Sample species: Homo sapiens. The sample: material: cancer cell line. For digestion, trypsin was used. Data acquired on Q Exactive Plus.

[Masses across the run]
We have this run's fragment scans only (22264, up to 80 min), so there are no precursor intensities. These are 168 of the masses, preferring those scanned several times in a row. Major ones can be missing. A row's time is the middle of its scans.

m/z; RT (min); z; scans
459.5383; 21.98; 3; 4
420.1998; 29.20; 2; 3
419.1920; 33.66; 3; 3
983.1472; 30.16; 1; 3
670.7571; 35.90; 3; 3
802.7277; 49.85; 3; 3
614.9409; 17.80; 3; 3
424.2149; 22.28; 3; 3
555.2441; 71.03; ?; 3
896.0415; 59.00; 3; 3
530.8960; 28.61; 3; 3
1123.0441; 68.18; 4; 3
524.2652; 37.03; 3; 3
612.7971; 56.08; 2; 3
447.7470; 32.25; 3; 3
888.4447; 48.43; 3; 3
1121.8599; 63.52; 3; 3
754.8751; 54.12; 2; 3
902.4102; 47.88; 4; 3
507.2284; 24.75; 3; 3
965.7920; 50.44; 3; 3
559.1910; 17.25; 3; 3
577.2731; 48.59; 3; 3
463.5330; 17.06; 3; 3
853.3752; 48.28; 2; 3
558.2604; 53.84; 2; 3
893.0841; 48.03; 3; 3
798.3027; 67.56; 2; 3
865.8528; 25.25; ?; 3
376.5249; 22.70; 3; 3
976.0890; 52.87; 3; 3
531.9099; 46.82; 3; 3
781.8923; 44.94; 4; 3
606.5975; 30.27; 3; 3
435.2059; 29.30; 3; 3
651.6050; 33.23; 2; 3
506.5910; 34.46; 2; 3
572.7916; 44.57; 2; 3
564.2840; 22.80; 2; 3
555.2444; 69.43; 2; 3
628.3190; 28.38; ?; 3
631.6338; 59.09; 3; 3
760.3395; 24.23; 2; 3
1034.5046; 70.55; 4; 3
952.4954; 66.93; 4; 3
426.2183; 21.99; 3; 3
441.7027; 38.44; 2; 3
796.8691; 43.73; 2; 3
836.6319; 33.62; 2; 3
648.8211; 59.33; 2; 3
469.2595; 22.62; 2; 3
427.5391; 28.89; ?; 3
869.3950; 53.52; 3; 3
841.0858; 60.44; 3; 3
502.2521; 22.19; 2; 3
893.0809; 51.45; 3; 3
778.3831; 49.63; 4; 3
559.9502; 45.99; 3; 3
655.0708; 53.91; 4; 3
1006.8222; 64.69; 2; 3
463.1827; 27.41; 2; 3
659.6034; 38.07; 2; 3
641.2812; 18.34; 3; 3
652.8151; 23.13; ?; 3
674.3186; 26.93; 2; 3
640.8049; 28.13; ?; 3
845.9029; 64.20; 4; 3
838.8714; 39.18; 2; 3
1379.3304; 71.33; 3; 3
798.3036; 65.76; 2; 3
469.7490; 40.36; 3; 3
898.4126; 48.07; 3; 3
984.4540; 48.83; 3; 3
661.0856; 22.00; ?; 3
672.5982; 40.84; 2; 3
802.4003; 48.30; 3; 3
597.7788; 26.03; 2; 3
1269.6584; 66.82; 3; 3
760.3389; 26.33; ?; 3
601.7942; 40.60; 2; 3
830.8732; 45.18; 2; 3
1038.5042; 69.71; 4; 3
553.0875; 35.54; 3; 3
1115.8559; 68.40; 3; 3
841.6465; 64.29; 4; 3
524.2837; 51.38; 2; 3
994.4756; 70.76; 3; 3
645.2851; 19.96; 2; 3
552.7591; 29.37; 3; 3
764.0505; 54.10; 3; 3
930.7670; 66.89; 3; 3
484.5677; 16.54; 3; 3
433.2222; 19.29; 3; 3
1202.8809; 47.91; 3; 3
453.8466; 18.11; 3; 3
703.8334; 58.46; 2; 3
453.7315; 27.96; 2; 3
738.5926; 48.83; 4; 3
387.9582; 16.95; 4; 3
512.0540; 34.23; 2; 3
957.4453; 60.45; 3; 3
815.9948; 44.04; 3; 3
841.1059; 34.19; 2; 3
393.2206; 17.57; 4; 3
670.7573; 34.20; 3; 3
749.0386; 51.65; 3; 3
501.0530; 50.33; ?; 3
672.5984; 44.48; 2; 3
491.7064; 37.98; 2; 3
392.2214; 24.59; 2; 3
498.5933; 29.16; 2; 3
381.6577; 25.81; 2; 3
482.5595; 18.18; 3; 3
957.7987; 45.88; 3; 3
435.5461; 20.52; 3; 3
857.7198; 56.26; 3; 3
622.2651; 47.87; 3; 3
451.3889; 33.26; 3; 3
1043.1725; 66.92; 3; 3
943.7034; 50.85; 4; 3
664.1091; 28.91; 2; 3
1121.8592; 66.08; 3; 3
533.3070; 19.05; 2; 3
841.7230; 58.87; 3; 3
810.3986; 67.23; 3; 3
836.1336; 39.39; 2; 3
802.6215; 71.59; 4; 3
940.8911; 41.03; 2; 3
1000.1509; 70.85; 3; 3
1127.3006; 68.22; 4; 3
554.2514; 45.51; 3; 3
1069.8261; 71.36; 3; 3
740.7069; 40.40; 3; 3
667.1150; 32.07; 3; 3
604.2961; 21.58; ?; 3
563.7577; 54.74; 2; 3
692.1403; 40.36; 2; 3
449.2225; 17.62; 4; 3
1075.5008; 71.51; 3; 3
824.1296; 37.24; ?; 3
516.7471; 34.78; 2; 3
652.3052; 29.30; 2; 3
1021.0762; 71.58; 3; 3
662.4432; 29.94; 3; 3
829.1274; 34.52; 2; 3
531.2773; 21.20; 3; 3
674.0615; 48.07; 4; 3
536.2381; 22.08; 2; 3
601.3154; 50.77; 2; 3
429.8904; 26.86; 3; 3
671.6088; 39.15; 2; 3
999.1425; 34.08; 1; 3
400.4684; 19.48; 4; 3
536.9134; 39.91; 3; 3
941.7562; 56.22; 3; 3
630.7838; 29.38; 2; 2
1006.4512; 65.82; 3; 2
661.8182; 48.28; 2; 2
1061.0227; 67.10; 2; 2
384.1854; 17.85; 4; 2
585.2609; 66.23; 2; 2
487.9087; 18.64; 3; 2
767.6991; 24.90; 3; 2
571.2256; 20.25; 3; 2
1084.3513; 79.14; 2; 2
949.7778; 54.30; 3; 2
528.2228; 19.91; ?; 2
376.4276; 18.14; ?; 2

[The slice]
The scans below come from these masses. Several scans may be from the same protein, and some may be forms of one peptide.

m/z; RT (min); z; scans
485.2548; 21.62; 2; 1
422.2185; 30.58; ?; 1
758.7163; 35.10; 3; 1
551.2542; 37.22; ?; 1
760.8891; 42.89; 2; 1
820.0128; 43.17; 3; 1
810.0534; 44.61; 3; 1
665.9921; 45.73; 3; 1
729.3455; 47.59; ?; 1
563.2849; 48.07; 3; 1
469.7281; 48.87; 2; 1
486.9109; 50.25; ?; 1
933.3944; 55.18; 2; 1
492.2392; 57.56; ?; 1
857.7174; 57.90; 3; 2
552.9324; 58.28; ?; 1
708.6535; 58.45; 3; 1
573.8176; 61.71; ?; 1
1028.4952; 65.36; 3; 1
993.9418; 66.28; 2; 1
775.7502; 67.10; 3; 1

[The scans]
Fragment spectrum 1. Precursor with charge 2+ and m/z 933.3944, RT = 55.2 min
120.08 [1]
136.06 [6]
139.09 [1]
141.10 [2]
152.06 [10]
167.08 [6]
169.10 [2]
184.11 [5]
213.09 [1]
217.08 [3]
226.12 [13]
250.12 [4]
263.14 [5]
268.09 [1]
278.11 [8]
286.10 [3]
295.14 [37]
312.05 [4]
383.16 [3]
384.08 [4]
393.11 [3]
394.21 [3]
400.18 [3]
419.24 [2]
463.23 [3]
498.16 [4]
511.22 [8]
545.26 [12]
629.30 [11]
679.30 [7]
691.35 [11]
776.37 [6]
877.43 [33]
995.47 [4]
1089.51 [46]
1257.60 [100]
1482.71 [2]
Best match: SES(+79.97)PQPAPDWGSQRPF
Certainty: 99%
Source protein: HCLS1-associated protein X-1 (HAX1, O00165)
Matched peaks:
120.08 [1] "F immonium"
136.06 [6] "?"
139.09 [1] "?"
141.10 [2] "PA-CO internal"
152.06 [10] "?"
167.08 [6] "?"
169.10 [2] "PA internal"
184.11 [5] "?"
213.09 [1] "PD internal"
217.08 [3] "b(2)"
226.12 [13] "PQ internal"
250.12 [4] "?"
263.14 [5] "y(2)"
268.09 [1] "?"
278.11 [8] "?"
286.10 [3] "b(3)-H3PO4"
295.14 [37] "?"
312.05 [4] "?"
383.16 [3] "b(4)-H3PO4"
384.08 [4] "b(3)"
393.11 [3] "S(+79.97)PQ internal"
394.21 [3] "PQPA internal"
400.18 [3] "?"
419.24 [2] "y(3)"
463.23 [3] "?"
498.16 [4] "?"
511.22 [8] "b(5)-H3PO4"
545.26 [12] "y(9)^2"
629.30 [11] "y(11)^2"
679.30 [7] "b(7)-H3PO4"
691.35 [11] "y(6)"
776.37 [6] "y(14)-H3PO4^2"
877.43 [33] "y(7)"
995.47 [4] "?"
1089.51 [46] "y(9)"
1257.60 [100] "y(11)"
1482.71 [2] "y(13)"

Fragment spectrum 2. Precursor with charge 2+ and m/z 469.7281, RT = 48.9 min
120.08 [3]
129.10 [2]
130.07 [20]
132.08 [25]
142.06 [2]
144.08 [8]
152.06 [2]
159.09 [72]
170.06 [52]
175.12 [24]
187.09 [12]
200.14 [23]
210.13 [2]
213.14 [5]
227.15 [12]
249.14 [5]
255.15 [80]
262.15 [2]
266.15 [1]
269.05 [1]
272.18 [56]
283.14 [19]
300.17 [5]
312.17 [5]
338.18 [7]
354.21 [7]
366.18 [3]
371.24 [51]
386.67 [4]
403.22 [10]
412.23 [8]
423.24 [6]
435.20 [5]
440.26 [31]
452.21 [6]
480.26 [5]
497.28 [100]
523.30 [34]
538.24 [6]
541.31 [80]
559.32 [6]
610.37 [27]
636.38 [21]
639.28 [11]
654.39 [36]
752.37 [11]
Best match: WLTS(+79.97)PVR
Certainty: 99%
Source protein: Kalirin (KALRN, O60229) (or a close relative)
Matched peaks:
120.08 [3] "?"
129.10 [2] "?"
130.07 [20] "?"
132.08 [25] "?"
142.06 [2] "?"
144.08 [8] "?"
152.06 [2] "?"
159.09 [72] "W immonium"
170.06 [52] "?"
175.12 [24] "y(1)"
187.09 [12] "?"
200.14 [23] "?"
210.13 [2] "?"
213.14 [5] "?"
227.15 [12] "?"
249.14 [5] "?"
255.15 [80] "?"
262.15 [2] "?"
266.15 [1] "?"
269.05 [1] "TS(+79.97) internal"
272.18 [56] "a(2)"
283.14 [19] "?"
300.17 [5] "b(2)"
312.17 [5] "?"
338.18 [7] "?"
354.21 [7] "y(3)-NH3"
366.18 [3] "?"
371.24 [51] "y(3)"
386.67 [4] "?"
403.22 [10] "?"
412.23 [8] "?"
423.24 [6] "?"
435.20 [5] "?"
440.26 [31] "y(4)-H3PO4"
452.21 [6] "?"
480.26 [5] "?"
497.28 [100] "?"
523.30 [34] "?"
538.24 [6] "y(4)"
541.31 [80] "y(5)-H3PO4"
559.32 [6] "?"
610.37 [27] "?"
636.38 [21] "?"
639.28 [11] "y(5)"
654.39 [36] "y(6)-H3PO4"
752.37 [11] "y(6)"

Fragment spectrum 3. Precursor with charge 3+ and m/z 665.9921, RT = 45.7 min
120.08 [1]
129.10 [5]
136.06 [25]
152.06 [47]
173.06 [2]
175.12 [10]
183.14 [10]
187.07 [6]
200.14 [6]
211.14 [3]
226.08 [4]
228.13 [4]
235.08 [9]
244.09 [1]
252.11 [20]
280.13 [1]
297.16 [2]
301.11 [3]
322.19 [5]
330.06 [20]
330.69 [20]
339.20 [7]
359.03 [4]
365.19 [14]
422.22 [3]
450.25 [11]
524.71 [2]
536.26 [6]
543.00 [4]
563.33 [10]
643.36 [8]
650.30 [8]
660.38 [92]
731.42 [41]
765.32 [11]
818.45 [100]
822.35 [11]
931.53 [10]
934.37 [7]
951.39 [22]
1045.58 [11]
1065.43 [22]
Best match: NHLGNNDGENLSAPLQFR
Certainty: 99%
Source protein: Inositol-3-phosphate synthase 1 (ISYNA1, Q9NPH2)
Matched peaks:
120.08 [1] "F immonium"
129.10 [5] "?"
136.06 [25] "?"
152.06 [47] "?"
173.06 [2] "DG internal"
175.12 [10] "y(1)"
183.14 [10] "?"
187.07 [6] "GE internal"
200.14 [6] "NL-CO internal"
211.14 [3] "PL internal"
226.08 [4] "EN-H2O internal"
228.13 [4] "NL internal"
235.08 [9] "b(2)-NH3"
244.09 [1] "EN internal"
252.11 [20] "b(2)"
280.13 [1] "?"
297.16 [2] "?"
301.11 [3] "GEN internal"
322.19 [5] "y(2)"
330.06 [20] "?"
330.69 [20] "y(5)^2"
339.20 [7] "PLQ internal"
359.03 [4] "?"
365.19 [14] "b(3)"
422.22 [3] "b(4)"
450.25 [11] "y(3)"
524.71 [2] "b(10)-NH3^2"
536.26 [6] "b(5)"
543.00 [4] "?"
563.33 [10] "y(4)"
643.36 [8] "y(5)-NH3"
650.30 [8] "b(6)"
660.38 [92] "y(5)"
731.42 [41] "y(6)"
765.32 [11] "b(7)"
818.45 [100] "y(7)"
822.35 [11] "b(8)"
931.53 [10] "y(8)"
934.37 [7] "b(9)-NH3"
951.39 [22] "b(9)"
1045.58 [11] "y(9)"
1065.43 [22] "b(10)"

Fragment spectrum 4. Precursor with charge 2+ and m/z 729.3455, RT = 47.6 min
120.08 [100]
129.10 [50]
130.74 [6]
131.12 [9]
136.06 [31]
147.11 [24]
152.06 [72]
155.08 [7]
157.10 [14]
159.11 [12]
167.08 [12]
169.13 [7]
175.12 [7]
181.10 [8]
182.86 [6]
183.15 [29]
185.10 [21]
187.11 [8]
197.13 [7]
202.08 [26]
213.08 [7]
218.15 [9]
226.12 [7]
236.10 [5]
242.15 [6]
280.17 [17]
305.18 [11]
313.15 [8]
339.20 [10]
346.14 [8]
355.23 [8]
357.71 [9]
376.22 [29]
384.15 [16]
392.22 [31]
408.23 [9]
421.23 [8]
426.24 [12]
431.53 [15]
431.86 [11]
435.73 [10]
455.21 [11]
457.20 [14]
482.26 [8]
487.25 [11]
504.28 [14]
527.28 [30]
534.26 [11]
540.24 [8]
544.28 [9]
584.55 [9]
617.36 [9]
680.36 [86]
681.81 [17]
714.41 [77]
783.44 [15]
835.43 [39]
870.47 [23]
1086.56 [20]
Best match: AC(+57.02)PKKT(+79.97)NTTASAK
Certainty: 45%
Alternative assignments: KHS(+79.97)M(+15.99)LFIEASAK [15%]
Another sequence also explains some of the peaks.
Matched peaks (top candidate):
120.08 [100] "?"
129.10 [50] "y(1)-H2O"
130.74 [6] "?"
131.12 [9] "?"
136.06 [31] "?"
147.11 [24] "y(1)"
152.06 [72] "?"
155.08 [7] "?"
157.10 [14] "?"
159.11 [12] "?"
167.08 [12] "?"
169.13 [7] "?"
175.12 [7] "?"
181.10 [8] "?"
182.86 [6] "?"
183.15 [29] "?"
185.10 [21] "?"
187.11 [8] "?"
197.13 [7] "?"
202.08 [26] "?"
213.08 [7] "?"
218.15 [9] "y(2)"
226.12 [7] "?"
236.10 [5] "?"
242.15 [6] "?"
280.17 [17] "?"
305.18 [11] "y(3)"
313.15 [8] "?"
339.20 [10] "?"
346.14 [8] "?"
355.23 [8] "?"
357.71 [9] "?"
376.22 [29] "y(4)"
384.15 [16] "?"
392.22 [31] "?"
408.23 [9] "?"
421.23 [8] "?"
426.24 [12] "?"
431.53 [15] "?"
431.86 [11] "?"
435.73 [10] "?"
455.21 [11] "?"
457.20 [14] "?"
482.26 [8] "?"
487.25 [11] "?"
504.28 [14] "?"
527.28 [30] "?"
534.26 [11] "?"
540.24 [8] "?"
544.28 [9] "?"
584.55 [9] "?"
617.36 [9] "?"
680.36 [86] "p-H3PO4^2"
681.81 [17] "?"
714.41 [77] "?"
783.44 [15] "?"
835.43 [39] "?"
870.47 [23] "?"
1086.56 [20] "?"

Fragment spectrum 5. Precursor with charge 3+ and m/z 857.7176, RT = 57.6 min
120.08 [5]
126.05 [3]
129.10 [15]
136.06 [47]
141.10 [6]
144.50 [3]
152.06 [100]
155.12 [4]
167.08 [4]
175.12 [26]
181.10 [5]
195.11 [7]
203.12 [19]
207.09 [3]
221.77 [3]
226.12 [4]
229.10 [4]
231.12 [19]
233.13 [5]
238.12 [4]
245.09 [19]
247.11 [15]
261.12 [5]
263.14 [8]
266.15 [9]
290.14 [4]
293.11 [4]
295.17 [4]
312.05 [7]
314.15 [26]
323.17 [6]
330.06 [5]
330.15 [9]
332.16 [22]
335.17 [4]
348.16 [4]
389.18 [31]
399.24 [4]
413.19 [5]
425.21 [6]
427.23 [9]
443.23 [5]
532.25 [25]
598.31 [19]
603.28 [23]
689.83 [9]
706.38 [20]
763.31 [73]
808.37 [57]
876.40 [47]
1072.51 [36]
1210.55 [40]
Best match: VM(+15.99)TIPYQPMPASS(+79.97)PVIC(+57.02)AGGQDR
Certainty: 70%
Alternative assignments: VM(+15.99)TIPYQPMPAS(+79.97)SPVIC(+57.02)AGGQDR [15%]
The peaks do not settle the modification site.
Source protein: Poly(rC)-binding protein 1 (PCBP1, Q15365)
Matched peaks (top candidate):
120.08 [5] "?"
126.05 [3] "?"
129.10 [15] "?"
136.06 [47] "?"
141.10 [6] "?"
144.50 [3] "?"
152.06 [100] "?"
155.12 [4] "?"
167.08 [4] "?"
175.12 [26] "y(1)"
181.10 [5] "?"
195.11 [7] "?"
203.12 [19] "?"
207.09 [3] "?"
221.77 [3] "?"
226.12 [4] "?"
229.10 [4] "b(2)-H2O"
231.12 [19] "?"
233.13 [5] "?"
238.12 [4] "y(4)^2"
245.09 [19] "?"
247.11 [15] "b(2)"
261.12 [5] "?"
263.14 [8] "?"
266.15 [9] "?"
290.14 [4] "y(2)"
293.11 [4] "?"
295.17 [4] "?"
312.05 [7] "?"
314.15 [26] "?"
323.17 [6] "?"
330.06 [5] "?"
330.15 [9] "b(3)-H2O"
332.16 [22] "?"
335.17 [4] "?"
348.16 [4] "b(3)"
389.18 [31] "PYQ internal"
399.24 [4] "?"
413.19 [5] "?"
425.21 [6] "?"
427.23 [9] "?"
443.23 [5] "b(4)-H2O"
532.25 [25] "y(5)"
598.31 [19] "?"
603.28 [23] "y(6)"
689.83 [9] "?"
706.38 [20] "?"
763.31 [73] "y(7)"
808.37 [57] "?"
876.40 [47] "y(8)"
1072.51 [36] "y(10)"
1210.55 [40] "?"

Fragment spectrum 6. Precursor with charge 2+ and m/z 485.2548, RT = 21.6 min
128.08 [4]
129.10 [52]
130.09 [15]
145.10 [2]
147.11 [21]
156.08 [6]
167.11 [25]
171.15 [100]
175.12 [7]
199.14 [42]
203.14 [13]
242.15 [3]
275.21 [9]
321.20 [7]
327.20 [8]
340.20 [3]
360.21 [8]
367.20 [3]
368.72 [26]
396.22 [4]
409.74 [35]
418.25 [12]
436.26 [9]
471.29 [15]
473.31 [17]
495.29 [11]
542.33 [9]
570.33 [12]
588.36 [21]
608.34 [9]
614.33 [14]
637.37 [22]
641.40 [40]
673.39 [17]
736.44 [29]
Best match: no reliable match

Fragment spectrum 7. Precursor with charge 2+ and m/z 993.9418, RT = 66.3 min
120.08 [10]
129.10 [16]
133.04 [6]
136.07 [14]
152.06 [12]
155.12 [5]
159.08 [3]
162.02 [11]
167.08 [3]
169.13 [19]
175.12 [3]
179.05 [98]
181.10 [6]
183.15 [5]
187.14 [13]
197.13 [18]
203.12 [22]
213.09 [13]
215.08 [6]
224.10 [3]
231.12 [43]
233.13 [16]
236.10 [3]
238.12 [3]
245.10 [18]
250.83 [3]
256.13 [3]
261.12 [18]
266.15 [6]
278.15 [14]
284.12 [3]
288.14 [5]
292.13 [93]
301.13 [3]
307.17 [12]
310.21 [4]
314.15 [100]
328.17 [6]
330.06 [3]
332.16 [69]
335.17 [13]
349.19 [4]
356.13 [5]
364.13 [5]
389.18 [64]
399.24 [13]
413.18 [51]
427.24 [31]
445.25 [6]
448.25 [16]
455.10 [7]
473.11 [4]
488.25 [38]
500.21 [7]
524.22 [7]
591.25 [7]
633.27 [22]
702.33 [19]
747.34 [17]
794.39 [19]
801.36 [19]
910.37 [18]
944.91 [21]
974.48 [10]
Best match: VMTIPYQPM(+15.99)PASS(+79.97)PVIC(+57.02)
Certainty: 60%
Alternative assignments: VMTIPYQPM(+15.99)PAS(+79.97)SPVIC(+57.02) [20%]
The peaks do not settle the modification site.
Source protein: Poly(rC)-binding protein 1 (PCBP1, Q15365), if the peptide is right
Matched peaks (top candidate):
120.08 [10] "?"
129.10 [16] "?"
133.04 [6] "C(cam) immonium"
136.07 [14] "?"
152.06 [12] "?"
155.12 [5] "?"
159.08 [3] "?"
162.02 [11] "?"
167.08 [3] "?"
169.13 [19] "PV-CO internal"
175.12 [3] "?"
179.05 [98] "y(1)"
181.10 [6] "?"
183.15 [5] "?"
187.14 [13] "?"
197.13 [18] "PV internal"
203.12 [22] "a(2)"
213.09 [13] "?"
215.08 [6] "?"
224.10 [3] "?"
231.12 [43] "b(2)"
233.13 [16] "PY-CO internal"
236.10 [3] "?"
238.12 [3] "PAS-H2O internal"
245.10 [18] "PM(+15.99) internal"
250.83 [3] "?"
256.13 [3] "PAS internal"
261.12 [18] "PY internal"
266.15 [6] "?"
278.15 [14] "?"
284.12 [3] "?"
288.14 [5] "?"
292.13 [93] "y(2)"
301.13 [3] "?"
307.17 [12] "?"
310.21 [4] "PVI internal"
314.15 [100] "b(3)-H2O"
328.17 [6] "?"
330.06 [3] "?"
332.16 [69] "b(3)"
335.17 [13] "?"
349.19 [4] "?"
356.13 [5] "?"
364.13 [5] "S(+79.97)PV internal"
389.18 [64] "PYQ internal"
399.24 [13] "?"
413.18 [51] "PM(+15.99)PA internal"
427.24 [31] "b(4)-H2O"
445.25 [6] "b(4)"
448.25 [16] "?"
455.10 [7] "?"
473.11 [4] "?"
488.25 [38] "y(4)"
500.21 [7] "PM(+15.99)PAS internal"
524.22 [7] "?"
591.25 [7] "?"
633.27 [22] "PYQPM(+15.99) internal"
702.33 [19] "?"
747.34 [17] "?"
794.39 [19] "?"
801.36 [19] "?"
910.37 [18] "y(8)"
944.91 [21] "?"
974.48 [10] "?"

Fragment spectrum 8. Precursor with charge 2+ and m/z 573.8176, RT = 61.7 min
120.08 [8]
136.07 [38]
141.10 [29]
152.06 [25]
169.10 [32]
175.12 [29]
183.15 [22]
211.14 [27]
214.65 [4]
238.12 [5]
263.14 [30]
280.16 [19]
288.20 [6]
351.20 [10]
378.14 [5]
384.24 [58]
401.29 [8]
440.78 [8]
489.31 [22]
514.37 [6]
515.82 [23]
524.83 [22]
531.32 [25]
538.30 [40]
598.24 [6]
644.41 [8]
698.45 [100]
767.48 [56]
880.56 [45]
Best match: APLS(+79.97)PSLLIR
Certainty: 99%
Source protein: Protein phosphatase 1 regulatory subunit 15A (PPP1R15A, O75807)
Matched peaks:
120.08 [8] "?"
136.07 [38] "?"
141.10 [29] "a(2)"
152.06 [25] "?"
169.10 [32] "b(2)"
175.12 [29] "y(1)"
183.15 [22] "PL-CO internal"
211.14 [27] "PL internal"
214.65 [4] "?"
238.12 [5] "?"
263.14 [30] "?"
280.16 [19] "?"
288.20 [6] "y(2)"
351.20 [10] "b(4)-H3PO4"
378.14 [5] "PLS(+79.97) internal"
384.24 [58] "y(7)-H3PO4^2"
401.29 [8] "y(3)"
440.78 [8] "y(8)-H3PO4^2"
489.31 [22] "y(9)-H3PO4^2"
514.37 [6] "y(4)"
515.82 [23] "?"
524.83 [22] "p-H3PO4^2"
531.32 [25] "?"
538.30 [40] "y(9)^2"
598.24 [6] "?"
644.41 [8] "?"
698.45 [100] "y(6)"
767.48 [56] "y(7)-H3PO4"
880.56 [45] "y(8)-H3PO4"

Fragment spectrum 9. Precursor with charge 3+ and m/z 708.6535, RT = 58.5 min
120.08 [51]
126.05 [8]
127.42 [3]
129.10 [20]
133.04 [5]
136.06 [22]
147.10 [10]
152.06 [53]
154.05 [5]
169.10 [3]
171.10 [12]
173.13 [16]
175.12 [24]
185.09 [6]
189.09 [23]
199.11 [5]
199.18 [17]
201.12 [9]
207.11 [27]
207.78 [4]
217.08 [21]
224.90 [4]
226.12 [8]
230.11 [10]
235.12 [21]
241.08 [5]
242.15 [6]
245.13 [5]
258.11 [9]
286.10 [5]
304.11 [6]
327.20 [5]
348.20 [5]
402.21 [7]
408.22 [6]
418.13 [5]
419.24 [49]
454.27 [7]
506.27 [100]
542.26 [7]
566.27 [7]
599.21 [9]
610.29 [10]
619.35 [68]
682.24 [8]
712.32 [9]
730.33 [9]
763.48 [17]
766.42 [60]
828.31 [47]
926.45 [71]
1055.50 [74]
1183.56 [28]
Best match: KSS(+79.97)SETQIQEC(+57.02)FLSPFR
Certainty: 35%
Alternative assignments: KS(+79.97)SSETQIQEC(+57.02)FLSPFR [35%]; KSSS(+79.97)ETQIQEC(+57.02)FLSPFR [25%]
The peaks do not settle the modification site.
Source protein: DNA repair and recombination protein RAD54-like (RAD54L, Q92698)
Matched peaks (top candidate):
120.08 [51] "F immonium"
126.05 [8] "?"
127.42 [3] "?"
129.10 [20] "?"
133.04 [5] "C(cam) immonium"
136.06 [22] "?"
147.10 [10] "?"
152.06 [53] "?"
154.05 [5] "?"
169.10 [3] "?"
171.10 [12] "?"
173.13 [16] "LS-CO internal"
175.12 [24] "y(1)"
185.09 [6] "SP internal"
189.09 [23] "SE-CO internal"
199.11 [5] "b(2)-NH3"
199.18 [17] "?"
201.12 [9] "LS internal"
207.11 [27] "?"
207.78 [4] "?"
217.08 [21] "SE internal"
224.90 [4] "?"
226.12 [8] "?"
230.11 [10] "TQ internal"
235.12 [21] "?"
241.08 [5] "?"
242.15 [6] "QI internal"
245.13 [5] "y(4)-NH3^2"
258.11 [9] "QE internal"
286.10 [5] "?"
304.11 [6] "?"
327.20 [5] "?"
348.20 [5] "?"
402.21 [7] "y(3)-NH3"
408.22 [6] "?"
418.13 [5] "?"
419.24 [49] "y(3)"
454.27 [7] "?"
506.27 [100] "y(4)"
542.26 [7] "?"
566.27 [7] "?"
599.21 [9] "b(5)"
610.29 [10] "?"
619.35 [68] "y(5)"
682.24 [8] "b(6)-H2O"
712.32 [9] "?"
730.33 [9] "b(7)-H3PO4"
763.48 [17] "?"
766.42 [60] "y(6)"
828.31 [47] "b(7)"
926.45 [71] "y(7)"
1055.50 [74] "y(8)"
1183.56 [28] "y(9)"

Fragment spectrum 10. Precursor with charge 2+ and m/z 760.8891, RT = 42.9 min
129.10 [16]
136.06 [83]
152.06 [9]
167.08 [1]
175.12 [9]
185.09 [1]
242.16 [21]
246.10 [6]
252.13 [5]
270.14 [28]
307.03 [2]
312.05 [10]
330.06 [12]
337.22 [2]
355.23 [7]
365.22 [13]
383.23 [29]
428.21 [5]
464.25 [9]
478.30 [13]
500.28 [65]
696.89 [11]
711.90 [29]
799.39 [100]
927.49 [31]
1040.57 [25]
Best match: S(+79.97)SIIIKPSDPVER
Certainty: 50%
Alternative assignments: SS(+79.97)IIIKPSDPVER [45%]
The peaks do not settle the modification site.
Source protein: Leucine zipper protein 1 (LUZP1, Q86V48)
Matched peaks (top candidate):
129.10 [16] "?"
136.06 [83] "?"
152.06 [9] "?"
167.08 [1] "PS-H2O internal"
175.12 [9] "y(1)"
185.09 [1] "PS internal"
242.16 [21] "?"
246.10 [6] "?"
252.13 [5] "?"
270.14 [28] "b(3)-H3PO4"
307.03 [2] "?"
312.05 [10] "?"
330.06 [12] "?"
337.22 [2] "?"
355.23 [7] "?"
365.22 [13] "?"
383.23 [29] "b(4)-H3PO4"
428.21 [5] "KPSD internal"
464.25 [9] "y(8)^2"
478.30 [13] "?"
500.28 [65] "y(4)"
696.89 [11] "?"
711.90 [29] "p-H3PO4^2"
799.39 [100] "y(7)"
927.49 [31] "y(8)"
1040.57 [25] "y(9)"

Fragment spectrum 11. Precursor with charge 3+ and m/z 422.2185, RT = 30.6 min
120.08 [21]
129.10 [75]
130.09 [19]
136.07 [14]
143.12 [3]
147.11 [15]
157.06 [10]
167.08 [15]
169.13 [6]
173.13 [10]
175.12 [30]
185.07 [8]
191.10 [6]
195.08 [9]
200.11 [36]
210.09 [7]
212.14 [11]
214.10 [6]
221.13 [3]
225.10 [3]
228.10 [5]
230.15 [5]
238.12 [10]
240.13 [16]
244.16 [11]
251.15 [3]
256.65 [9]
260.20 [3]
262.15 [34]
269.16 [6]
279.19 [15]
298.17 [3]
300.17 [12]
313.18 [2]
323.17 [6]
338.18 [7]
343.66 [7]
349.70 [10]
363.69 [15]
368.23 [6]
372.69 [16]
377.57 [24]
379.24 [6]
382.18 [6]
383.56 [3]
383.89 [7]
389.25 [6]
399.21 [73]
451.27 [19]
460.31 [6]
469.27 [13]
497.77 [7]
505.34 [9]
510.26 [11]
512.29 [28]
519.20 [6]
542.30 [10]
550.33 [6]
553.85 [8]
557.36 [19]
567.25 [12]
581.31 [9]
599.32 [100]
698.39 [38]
Best match: KTS(+79.97)GLVSLHSR
Certainty: 90%
Alternative assignments: KT(+79.97)SGLVSLHSR [5%]
The peaks do not settle the modification site.
Source protein: cGMP-dependent protein kinase 2 (PRKG2, Q13237)
Matched peaks (top candidate):
120.08 [21] "?"
129.10 [75] "?"
130.09 [19] "?"
136.07 [14] "?"
143.12 [3] "?"
147.11 [15] "?"
157.06 [10] "?"
167.08 [15] "?"
169.13 [6] "?"
173.13 [10] "?"
175.12 [30] "y(1)"
185.07 [8] "?"
191.10 [6] "y(3)-H2O^2"
195.08 [9] "?"
200.11 [36] "y(3)^2"
210.09 [7] "?"
212.14 [11] "b(2)-H2O"
214.10 [6] "?"
221.13 [3] "?"
225.10 [3] "HS internal"
228.10 [5] "?"
230.15 [5] "b(2)"
238.12 [10] "?"
240.13 [16] "?"
244.16 [11] "?"
251.15 [3] "LH internal"
256.65 [9] "y(4)^2"
260.20 [3] "?"
262.15 [34] "y(2)"
269.16 [6] "?"
279.19 [15] "?"
298.17 [3] "?"
300.17 [12] "y(5)^2"
313.18 [2] "?"
323.17 [6] "?"
338.18 [7] "SLH internal"
343.66 [7] "?"
349.70 [10] "y(6)^2"
363.69 [15] "?"
368.23 [6] "?"
372.69 [16] "?"
377.57 [24] "?"
379.24 [6] "?"
382.18 [6] "y(3)-NH3"
383.56 [3] "?"
383.89 [7] "?"
389.25 [6] "?"
399.21 [73] "y(3)"
451.27 [19] "?"
460.31 [6] "?"
469.27 [13] "?"
497.77 [7] "?"
505.34 [9] "?"
510.26 [11] "?"
512.29 [28] "y(4)"
519.20 [6] "?"
542.30 [10] "?"
550.33 [6] "?"
553.85 [8] "?"
557.36 [19] "?"
567.25 [12] "b(5)"
581.31 [9] "y(5)-H2O"
599.32 [100] "y(5)"
698.39 [38] "y(6)"

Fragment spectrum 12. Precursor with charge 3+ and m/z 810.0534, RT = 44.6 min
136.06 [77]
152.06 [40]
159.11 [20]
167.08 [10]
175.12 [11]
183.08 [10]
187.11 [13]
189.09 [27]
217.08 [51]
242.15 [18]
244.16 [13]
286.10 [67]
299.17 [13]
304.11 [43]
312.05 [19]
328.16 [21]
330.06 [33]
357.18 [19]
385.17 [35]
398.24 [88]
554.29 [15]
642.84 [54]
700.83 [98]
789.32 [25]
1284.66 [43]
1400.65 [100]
Best match: SESVANLQAQPSLNSIHSS(+79.97)PGPK
Certainty: 75%
Alternative assignments: SESVANLQAQPSLNSIHS(+79.97)SPGPK [15%]
The peaks do not settle the modification site.
Source protein: Kalirin (KALRN, O60229)
Matched peaks (top candidate):
136.06 [77] "?"
152.06 [40] "?"
159.11 [20] "SV-CO internal"
167.08 [10] "?"
175.12 [11] "?"
183.08 [10] "?"
187.11 [13] "SV internal"
189.09 [27] "a(2)"
217.08 [51] "b(2)"
242.15 [18] "LQ internal"
244.16 [13] "y(2)"
286.10 [67] "b(3)-H2O"
299.17 [13] "ANL internal"
304.11 [43] "b(3)"
312.05 [19] "?"
328.16 [21] "QAQ internal"
330.06 [33] "?"
357.18 [19] "?"
385.17 [35] "b(4)-H2O"
398.24 [88] "y(4)"
554.29 [15] "y(6)-H3PO4"
642.84 [54] "?"
700.83 [98] "y(13)^2"
789.32 [25] "y(7)"
1284.66 [43] "?"
1400.65 [100] "y(13)"

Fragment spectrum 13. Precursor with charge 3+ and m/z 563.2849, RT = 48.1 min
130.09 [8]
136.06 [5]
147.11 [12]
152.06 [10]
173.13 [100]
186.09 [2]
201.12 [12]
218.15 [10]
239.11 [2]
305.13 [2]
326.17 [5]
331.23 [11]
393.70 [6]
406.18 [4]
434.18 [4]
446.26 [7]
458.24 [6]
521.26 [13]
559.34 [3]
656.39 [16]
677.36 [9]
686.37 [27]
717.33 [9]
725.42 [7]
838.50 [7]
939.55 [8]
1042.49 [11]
Best match: SIQGQHTIS(+79.97)PLDLAK
Certainty: 98%
Source protein: Poly(rC)-binding protein 1 (PCBP1, Q15365)
Matched peaks:
130.09 [8] "y(1)-NH3"
136.06 [5] "?"
147.11 [12] "y(1)"
152.06 [10] "?"
173.13 [100] "a(2)"
186.09 [2] "QG internal"
201.12 [12] "b(2)"
218.15 [10] "y(2)"
239.11 [2] "HT internal"
305.13 [2] "?"
326.17 [5] "PLD internal"
331.23 [11] "y(3)"
393.70 [6] "?"
406.18 [4] "?"
434.18 [4] "?"
446.26 [7] "y(4)"
458.24 [6] "?"
521.26 [13] "?"
559.34 [3] "y(5)"
656.39 [16] "y(6)"
677.36 [9] "?"
686.37 [27] "?"
717.33 [9] "?"
725.42 [7] "y(7)-H3PO4"
838.50 [7] "y(8)-H3PO4"
939.55 [8] "y(9)-H3PO4"
1042.49 [11] "?"

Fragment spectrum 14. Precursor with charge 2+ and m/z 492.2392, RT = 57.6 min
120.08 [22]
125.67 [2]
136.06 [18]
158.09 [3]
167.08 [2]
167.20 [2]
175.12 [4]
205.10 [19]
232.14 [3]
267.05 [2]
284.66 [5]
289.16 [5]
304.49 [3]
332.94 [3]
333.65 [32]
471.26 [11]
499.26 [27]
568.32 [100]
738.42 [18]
Best match: FGLPS(+79.97)LGGR
Certainty: 99%
Source protein: Signal-induced proliferation-associated protein 1 (SIPA1, Q96FS4)
Matched peaks:
120.08 [22] "F immonium"
125.67 [2] "?"
136.06 [18] "?"
158.09 [3] "y(1)-NH3"
167.08 [2] "?"
167.20 [2] "?"
175.12 [4] "y(1)"
205.10 [19] "b(2)"
232.14 [3] "y(2)"
267.05 [2] "?"
284.66 [5] "y(6)-H3PO4^2"
289.16 [5] "y(3)"
304.49 [3] "?"
332.94 [3] "?"
333.65 [32] "y(6)^2"
471.26 [11] "y(5)-H3PO4"
499.26 [27] "?"
568.32 [100] "y(6)-H3PO4"
738.42 [18] "y(8)-H3PO4"

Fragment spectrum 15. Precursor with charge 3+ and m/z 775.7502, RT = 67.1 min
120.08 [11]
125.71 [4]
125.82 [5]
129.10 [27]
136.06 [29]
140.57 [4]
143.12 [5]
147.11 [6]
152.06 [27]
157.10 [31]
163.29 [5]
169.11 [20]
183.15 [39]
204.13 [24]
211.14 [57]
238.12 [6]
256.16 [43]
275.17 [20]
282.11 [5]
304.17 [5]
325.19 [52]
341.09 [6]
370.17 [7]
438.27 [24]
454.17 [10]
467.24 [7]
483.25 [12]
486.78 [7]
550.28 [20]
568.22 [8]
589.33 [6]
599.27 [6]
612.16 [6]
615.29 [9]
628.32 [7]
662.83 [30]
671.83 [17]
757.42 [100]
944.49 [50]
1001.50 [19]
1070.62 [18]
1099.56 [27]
Best match: IPLNPY(+79.97)LNLHSLLPASNLAGK
Certainty: 99%
Source protein: Isoform 2 of Ribonucleoprotein PTB-binding 1 (RAVER1, Q8IY67-2)
Matched peaks:
120.08 [11] "?"
125.71 [4] "?"
125.82 [5] "?"
129.10 [27] "y(1)-H2O"
136.06 [29] "?"
140.57 [4] "?"
143.12 [5] "?"
147.11 [6] "y(1)"
152.06 [27] "?"
157.10 [31] "?"
163.29 [5] "?"
169.11 [20] "?"
183.15 [39] "a(2)"
204.13 [24] "y(2)"
211.14 [57] "b(2)"
238.12 [6] "?"
256.16 [43] "?"
275.17 [20] "y(3)"
282.11 [5] "?"
304.17 [5] "?"
325.19 [52] "PLN internal"
341.09 [6] "PY(+79.97) internal"
370.17 [7] "PASN internal"
438.27 [24] "b(4)"
454.17 [10] "?"
467.24 [7] "?"
483.25 [12] "PASNL internal"
486.78 [7] "?"
550.28 [20] "?"
568.22 [8] "LNPY(+79.97) internal"
589.33 [6] "y(6)"
599.27 [6] "?"
612.16 [6] "?"
615.29 [9] "?"
628.32 [7] "b(10)^2"
662.83 [30] "b(11)-H2O^2"
671.83 [17] "b(11)^2"
757.42 [100] "y(8)"
944.49 [50] "y(17)^2"
1001.50 [19] "y(18)^2"
1070.62 [18] "y(11)"
1099.56 [27] "?"

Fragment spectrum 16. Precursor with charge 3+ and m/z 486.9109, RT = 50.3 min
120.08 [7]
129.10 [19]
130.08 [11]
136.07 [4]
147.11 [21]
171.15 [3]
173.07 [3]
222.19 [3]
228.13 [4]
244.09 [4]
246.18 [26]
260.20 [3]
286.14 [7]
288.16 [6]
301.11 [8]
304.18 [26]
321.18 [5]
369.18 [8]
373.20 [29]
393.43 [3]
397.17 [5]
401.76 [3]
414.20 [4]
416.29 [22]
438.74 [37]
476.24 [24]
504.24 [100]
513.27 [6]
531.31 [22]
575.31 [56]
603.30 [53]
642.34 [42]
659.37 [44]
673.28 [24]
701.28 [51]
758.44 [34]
Best match: RFS(+79.97)MVVQDGIVK
Certainty: 99%
Source protein: Peroxiredoxin-5, mitochondrial (PRDX5, P30044)
Matched peaks:
120.08 [7] "F immonium"
129.10 [19] "y(1)-H2O"
130.08 [11] "y(1)-NH3"
136.07 [4] "?"
147.11 [21] "y(1)"
171.15 [3] "?"
173.07 [3] "?"
222.19 [3] "?"
228.13 [4] "VQ internal"
244.09 [4] "QD internal"
246.18 [26] "y(2)"
260.20 [3] "?"
286.14 [7] "DGI internal"
288.16 [6] "?"
301.11 [8] "QDG internal"
304.18 [26] "b(2)"
321.18 [5] "y(6)-H2O^2"
369.18 [8] "?"
373.20 [29] "b(3)-H3PO4"
393.43 [3] "?"
397.17 [5] "?"
401.76 [3] "?"
414.20 [4] "QDGI internal"
416.29 [22] "y(4)"
438.74 [37] "?"
476.24 [24] "?"
504.24 [100] "b(4)-H3PO4"
513.27 [6] "?"
531.31 [22] "y(5)"
575.31 [56] "?"
603.30 [53] "b(5)-H3PO4"
642.34 [42] "y(6)-NH3"
659.37 [44] "y(6)"
673.28 [24] "a(5)"
701.28 [51] "b(5)"
758.44 [34] "y(7)"

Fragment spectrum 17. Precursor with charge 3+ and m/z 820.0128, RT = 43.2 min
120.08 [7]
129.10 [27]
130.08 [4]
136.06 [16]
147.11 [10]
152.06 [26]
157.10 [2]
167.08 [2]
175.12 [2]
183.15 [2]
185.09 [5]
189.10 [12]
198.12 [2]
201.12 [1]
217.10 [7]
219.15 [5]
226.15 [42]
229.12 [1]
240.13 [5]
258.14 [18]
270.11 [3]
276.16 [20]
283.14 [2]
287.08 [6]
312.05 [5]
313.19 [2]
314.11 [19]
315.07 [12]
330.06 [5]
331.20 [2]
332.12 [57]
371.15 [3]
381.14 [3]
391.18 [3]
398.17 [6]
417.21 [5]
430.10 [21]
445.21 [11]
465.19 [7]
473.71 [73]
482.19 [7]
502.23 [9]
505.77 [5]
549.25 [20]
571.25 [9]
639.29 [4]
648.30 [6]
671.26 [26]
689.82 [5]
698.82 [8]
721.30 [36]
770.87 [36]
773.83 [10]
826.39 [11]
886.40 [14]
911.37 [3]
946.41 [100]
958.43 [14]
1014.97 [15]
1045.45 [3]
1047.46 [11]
Best match: S(+79.97)FDLGSPKPGDETTPQGDSADEK
Certainty: 99%
Source protein: Kalirin (KALRN, O60229)
Matched peaks:
120.08 [7] "F immonium"
129.10 [27] "y(1)-H2O"
130.08 [4] "?"
136.06 [16] "?"
147.11 [10] "y(1)"
152.06 [26] "?"
157.10 [2] "SP-CO internal"
167.08 [2] "SP-H2O internal"
175.12 [2] "?"
183.15 [2] "?"
185.09 [5] "SP internal"
189.10 [12] "?"
198.12 [2] "?"
201.12 [1] "DL-CO internal"
217.10 [7] "b(2)-H3PO4"
219.15 [5] "?"
226.15 [42] "?"
229.12 [1] "DL internal"
240.13 [5] "?"
258.14 [18] "y(2)-H2O"
270.11 [3] "PGD internal"
276.16 [20] "y(2)"
283.14 [2] "PQG internal"
287.08 [6] "a(2)"
312.05 [5] "?"
313.19 [2] "SPK internal"
314.11 [19] "?"
315.07 [12] "b(2)"
330.06 [5] "?"
331.20 [2] "?"
332.12 [57] "b(3)-H3PO4"
371.15 [3] "?"
381.14 [3] "?"
391.18 [3] "y(3)"
398.17 [6] "PQGD internal"
417.21 [5] "?"
430.10 [21] "b(3)"
445.21 [11] "b(4)-H3PO4"
465.19 [7] "y(9)-NH3^2"
473.71 [73] "y(9)^2"
482.19 [7] "?"
502.23 [9] "b(5)-H3PO4"
505.77 [5] "?"
549.25 [20] "y(5)"
571.25 [9] "?"
639.29 [4] "?"
648.30 [6] "?"
671.26 [26] "?"
689.82 [5] "?"
698.82 [8] "?"
721.30 [36] "y(7)"
770.87 [36] "?"
773.83 [10] "y(15)^2"
826.39 [11] "?"
886.40 [14] "y(17)^2"
911.37 [3] "?"
946.41 [100] "y(9)"
958.43 [14] "y(19)^2"
1014.97 [15] "y(20)^2"
1045.45 [3] "?"
1047.46 [11] "y(10)"

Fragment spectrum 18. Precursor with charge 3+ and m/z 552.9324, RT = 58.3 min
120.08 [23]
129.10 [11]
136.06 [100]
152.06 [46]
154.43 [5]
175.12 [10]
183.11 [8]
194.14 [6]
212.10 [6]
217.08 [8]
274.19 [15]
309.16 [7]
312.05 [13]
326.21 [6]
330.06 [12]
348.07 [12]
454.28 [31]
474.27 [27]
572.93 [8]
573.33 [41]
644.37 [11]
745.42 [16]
Best match: SSSLES(+79.97)LQTAVAEVR
Certainty: 25%
Alternative assignments: S(+79.97)SSLESLQTAVAEVR [25%]; SS(+79.97)SLESLQTAVAEVR [20%]; SSS(+79.97)LESLQTAVAEVR [20%]
The peaks do not settle the modification site.
Source protein: Partitioning defective 3 homolog B (PARD3B, Q8TEW8)
Matched peaks (top candidate):
120.08 [23] "?"
129.10 [11] "?"
136.06 [100] "?"
152.06 [46] "?"
154.43 [5] "?"
175.12 [10] "y(1)"
183.11 [8] "?"
194.14 [6] "?"
212.10 [6] "?"
217.08 [8] "?"
274.19 [15] "y(2)"
309.16 [7] "?"
312.05 [13] "?"
326.21 [6] "?"
330.06 [12] "?"
348.07 [12] "?"
454.28 [31] "?"
474.27 [27] "y(4)"
572.93 [8] "?"
573.33 [41] "y(5)"
644.37 [11] "y(6)"
745.42 [16] "y(7)"

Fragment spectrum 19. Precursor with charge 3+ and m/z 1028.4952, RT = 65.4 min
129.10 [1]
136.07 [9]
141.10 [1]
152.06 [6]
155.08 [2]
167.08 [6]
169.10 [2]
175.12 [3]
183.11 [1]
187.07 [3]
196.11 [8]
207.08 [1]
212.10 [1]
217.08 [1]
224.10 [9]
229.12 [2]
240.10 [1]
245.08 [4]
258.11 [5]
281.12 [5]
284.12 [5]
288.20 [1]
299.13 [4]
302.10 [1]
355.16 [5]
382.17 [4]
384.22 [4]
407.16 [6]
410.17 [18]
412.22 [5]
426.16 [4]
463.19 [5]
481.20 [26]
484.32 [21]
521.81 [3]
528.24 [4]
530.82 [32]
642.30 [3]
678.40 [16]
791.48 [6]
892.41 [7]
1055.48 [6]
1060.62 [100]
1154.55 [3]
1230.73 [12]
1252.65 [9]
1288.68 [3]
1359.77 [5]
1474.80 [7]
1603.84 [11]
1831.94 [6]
Best match: GS(+79.97)PGEAPSNIYVEVEDEGLPATLGHPVLR
Certainty: 95%
Source protein: SH2 domain-containing protein 2A (SH2D2A, Q9NP31)
Matched peaks:
129.10 [1] "?"
136.07 [9] "?"
141.10 [1] "AP-CO internal"
152.06 [6] "?"
155.08 [2] "PG internal"
167.08 [6] "?"
169.10 [2] "AP internal"
175.12 [3] "y(1)"
183.11 [1] "?"
187.07 [3] "GE internal"
196.11 [8] "?"
207.08 [1] "?"
212.10 [1] "?"
217.08 [1] "ED-CO internal"
224.10 [9] "b(3)-H3PO4"
229.12 [2] "VE internal"
240.10 [1] "GEA-H2O internal"
245.08 [4] "ED internal"
258.11 [5] "GEA internal"
281.12 [5] "b(4)-H3PO4"
284.12 [5] "PGE internal"
288.20 [1] "y(2)"
299.13 [4] "PSN internal"
302.10 [1] "DEG internal"
355.16 [5] "PGEA internal"
382.17 [4] "?"
384.22 [4] "?"
407.16 [6] "?"
410.17 [18] "b(5)-H3PO4"
412.22 [5] "PSNI internal"
426.16 [4] "?"
463.19 [5] "?"
481.20 [26] "b(6)-H3PO4"
484.32 [21] "y(4)"
521.81 [3] "y(10)-H2O^2"
528.24 [4] "?"
530.82 [32] "y(10)^2"
642.30 [3] "?"
678.40 [16] "y(6)"
791.48 [6] "y(7)"
892.41 [7] "b(10)-H3PO4"
1055.48 [6] "b(11)-H3PO4"
1060.62 [100] "y(10)"
1154.55 [3] "b(12)-H3PO4"
1230.73 [12] "y(12)"
1252.65 [9] "?"
1288.68 [3] "y(24)^2"
1359.77 [5] "y(13)"
1474.80 [7] "y(14)"
1603.84 [11] "y(15)"
1831.94 [6] "y(17)"

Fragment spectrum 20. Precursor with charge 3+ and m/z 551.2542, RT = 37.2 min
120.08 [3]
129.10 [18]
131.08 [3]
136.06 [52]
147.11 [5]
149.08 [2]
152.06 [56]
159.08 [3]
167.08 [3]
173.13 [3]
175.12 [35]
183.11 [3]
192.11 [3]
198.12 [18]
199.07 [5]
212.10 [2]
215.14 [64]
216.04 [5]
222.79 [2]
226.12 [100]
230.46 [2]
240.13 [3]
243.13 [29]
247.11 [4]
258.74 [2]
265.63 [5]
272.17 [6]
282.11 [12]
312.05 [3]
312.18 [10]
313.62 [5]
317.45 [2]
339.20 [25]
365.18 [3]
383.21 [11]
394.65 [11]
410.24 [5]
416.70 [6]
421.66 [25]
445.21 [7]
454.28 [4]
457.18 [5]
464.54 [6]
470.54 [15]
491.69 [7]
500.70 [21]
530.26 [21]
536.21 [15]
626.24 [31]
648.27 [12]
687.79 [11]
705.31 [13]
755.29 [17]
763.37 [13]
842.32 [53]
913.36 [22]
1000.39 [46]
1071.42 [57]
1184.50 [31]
Best match: LEPQIASASEY(+79.97)AHR
Certainty: 99%
Source protein: Perilipin-3 (PLIN3, O60664)
Matched peaks:
120.08 [3] "?"
129.10 [18] "?"
131.08 [3] "AS-CO internal"
136.06 [52] "?"
147.11 [5] "?"
149.08 [2] "?"
152.06 [56] "?"
159.08 [3] "AS internal"
167.08 [3] "?"
173.13 [3] "?"
175.12 [35] "y(1)"
183.11 [3] "?"
192.11 [3] "y(3)^2"
198.12 [18] "PQ-CO internal"
199.07 [5] "?"
212.10 [2] "?"
215.14 [64] "a(2)"
216.04 [5] "Y(ph) immonium"
222.79 [2] "?"
226.12 [100] "PQ internal"
230.46 [2] "?"
240.13 [3] "?"
243.13 [29] "b(2)"
247.11 [4] "?"
258.74 [2] "?"
265.63 [5] "?"
272.17 [6] "?"
282.11 [12] "?"
312.05 [3] "?"
312.18 [10] "y(2)"
313.62 [5] "y(4)^2"
317.45 [2] "?"
339.20 [25] "PQI internal"
365.18 [3] "?"
383.21 [11] "y(3)"
394.65 [11] "?"
410.24 [5] "PQIA internal"
416.70 [6] "?"
421.66 [25] "y(6)^2"
445.21 [7] "?"
454.28 [4] "?"
457.18 [5] "y(7)^2"
464.54 [6] "?"
470.54 [15] "y(12)^3"
491.69 [7] "y(8)-H2O^2"
500.70 [21] "y(8)^2"
530.26 [21] "?"
536.21 [15] "y(9)^2"
626.24 [31] "y(4)"
648.27 [12] "y(11)-NH3^2"
687.79 [11] "?"
705.31 [13] "y(12)^2"
755.29 [17] "y(5)"
763.37 [13] "?"
842.32 [53] "y(6)"
913.36 [22] "y(7)"
1000.39 [46] "y(8)"
1071.42 [57] "y(9)"
1184.50 [31] "y(10)"

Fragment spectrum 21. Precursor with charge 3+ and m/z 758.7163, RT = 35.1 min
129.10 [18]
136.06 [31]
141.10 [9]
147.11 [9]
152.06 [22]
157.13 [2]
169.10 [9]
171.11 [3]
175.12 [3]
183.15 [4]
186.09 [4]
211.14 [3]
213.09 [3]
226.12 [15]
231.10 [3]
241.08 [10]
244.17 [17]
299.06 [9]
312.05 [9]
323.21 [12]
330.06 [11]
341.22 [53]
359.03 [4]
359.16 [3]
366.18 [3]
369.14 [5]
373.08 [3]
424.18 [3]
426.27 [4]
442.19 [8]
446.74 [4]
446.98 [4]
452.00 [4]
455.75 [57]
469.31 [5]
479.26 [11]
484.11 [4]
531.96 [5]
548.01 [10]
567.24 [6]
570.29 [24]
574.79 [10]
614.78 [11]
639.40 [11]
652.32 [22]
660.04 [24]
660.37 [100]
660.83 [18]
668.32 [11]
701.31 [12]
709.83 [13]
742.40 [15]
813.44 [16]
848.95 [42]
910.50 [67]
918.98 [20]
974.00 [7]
Best match: LPQAS(+79.97)PRPYSSVPAGSEKPPK via the M+1 peak
Certainty: 98%
Source protein: Kalirin (KALRN, O60229)
Matched peaks:
129.10 [18] "y(1)-H2O"
136.06 [31] "?"
141.10 [9] "?"
147.11 [9] "y(1)"
152.06 [22] "?"
157.13 [2] "?"
169.10 [9] "?"
171.11 [3] "y(3)^2"
175.12 [3] "?"
183.15 [4] "a(2)"
186.09 [4] "?"
211.14 [3] "b(2)"
213.09 [3] "?"
226.12 [15] "PAG internal"
231.10 [3] "?"
241.08 [10] "?"
244.17 [17] "y(2)"
299.06 [9] "?"
312.05 [9] "?"
323.21 [12] "y(3)-H2O"
330.06 [11] "?"
341.22 [53] "y(3)"
359.03 [4] "?"
359.16 [3] "?"
366.18 [3] "?"
369.14 [5] "?"
373.08 [3] "?"
424.18 [3] "?"
426.27 [4] "?"
442.19 [8] "PAGSE internal"
446.74 [4] "y(9)-H2O^2"
446.98 [4] "?"
452.00 [4] "?"
455.75 [57] "y(9)^2"
469.31 [5] "y(4)"
479.26 [11] "b(5)-H3PO4"
484.11 [4] "?"
531.96 [5] "?"
548.01 [10] "?"
567.24 [6] "?"
570.29 [24] "PAGSEK internal"
574.79 [10] "?"
614.78 [11] "?"
639.40 [11] "?"
652.32 [22] "?"
660.04 [24] "?"
660.37 [100] "?"
660.83 [18] "?"
668.32 [11] "?"
701.31 [12] "?"
709.83 [13] "?"
742.40 [15] "y(7)"
813.44 [16] "y(8)"
848.95 [42] "y(16)^2"
910.50 [67] "y(9)"
918.98 [20] "y(18)-H3PO4^2"
974.00 [7] "?"

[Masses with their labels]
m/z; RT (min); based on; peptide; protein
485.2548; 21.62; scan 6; not assigned; -
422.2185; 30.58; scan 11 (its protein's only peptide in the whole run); KTS(+79.97)GLVSLHSR (site uncertain); PRKG2 (rests on one peptide)
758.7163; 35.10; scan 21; LPQAS(+79.97)PRPYSSVPAGSEKPPK via the M+1 peak; KALRN
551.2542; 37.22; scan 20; LEPQIASASEY(+79.97)AHR; PLIN3
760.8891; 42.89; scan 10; S(+79.97)SIIIKPSDPVER (site uncertain); LUZP1
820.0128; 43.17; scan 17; S(+79.97)FDLGSPKPGDETTPQGDSADEK; KALRN
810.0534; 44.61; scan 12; SESVANLQAQPSLNSIHSS(+79.97)PGPK (site uncertain); KALRN
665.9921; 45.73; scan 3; NHLGNNDGENLSAPLQFR; ISYNA1
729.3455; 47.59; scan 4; AC(+57.02)PKKT(+79.97)NTTASAK (only a guess); -
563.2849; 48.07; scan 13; SIQGQHTIS(+79.97)PLDLAK; PCBP1
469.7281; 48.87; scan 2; WLTS(+79.97)PVR; KALRN (or a close relative)
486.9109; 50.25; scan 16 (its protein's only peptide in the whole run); RFS(+79.97)MVVQDGIVK; PRDX5 (rests on one peptide)
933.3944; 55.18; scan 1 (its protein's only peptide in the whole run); SES(+79.97)PQPAPDWGSQRPF; HAX1 (rests on one peptide)
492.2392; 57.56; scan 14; FGLPS(+79.97)LGGR; SIPA1
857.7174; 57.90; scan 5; VM(+15.99)TIPYQPMPASS(+79.97)PVIC(+57.02)AGGQDR (site uncertain); PCBP1
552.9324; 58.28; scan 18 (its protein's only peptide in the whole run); SSSLES(+79.97)LQTAVAEVR (site uncertain); PARD3B (rests on one peptide)
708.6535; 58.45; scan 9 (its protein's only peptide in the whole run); KSS(+79.97)SETQIQEC(+57.02)FLSPFR (site uncertain); RAD54L (rests on one peptide)
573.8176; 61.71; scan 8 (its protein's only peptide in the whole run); APLS(+79.97)PSLLIR; PPP1R15A (rests on one peptide)
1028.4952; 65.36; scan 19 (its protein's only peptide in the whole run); GS(+79.97)PGEAPSNIYVEVEDEGLPATLGHPVLR; SH2D2A (rests on one peptide)
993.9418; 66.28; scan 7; VMTIPYQPM(+15.99)PASS(+79.97)PVIC(+57.02) (uncertain); PCBP1, if the peptide is right
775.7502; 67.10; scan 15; IPLNPY(+79.97)LNLHSLLPASNLAGK; RAVER1

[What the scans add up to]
- Scans 2, 12, 17 and 21: 4 peptides of Kalirin (KALRN, O60229). These scans cover residues 1739-1761, 1770-1776, 1799-1821 and 2258-2278 of its 2986 residues. 1 of the peptides could also come from a close relative.
- Scans 5 and 13: 2 peptides of Poly(rC)-binding protein 1 (PCBP1, Q15365). These scans cover residues 178-200 and 223-237 of its 356 residues. Scan 7 may belong here too.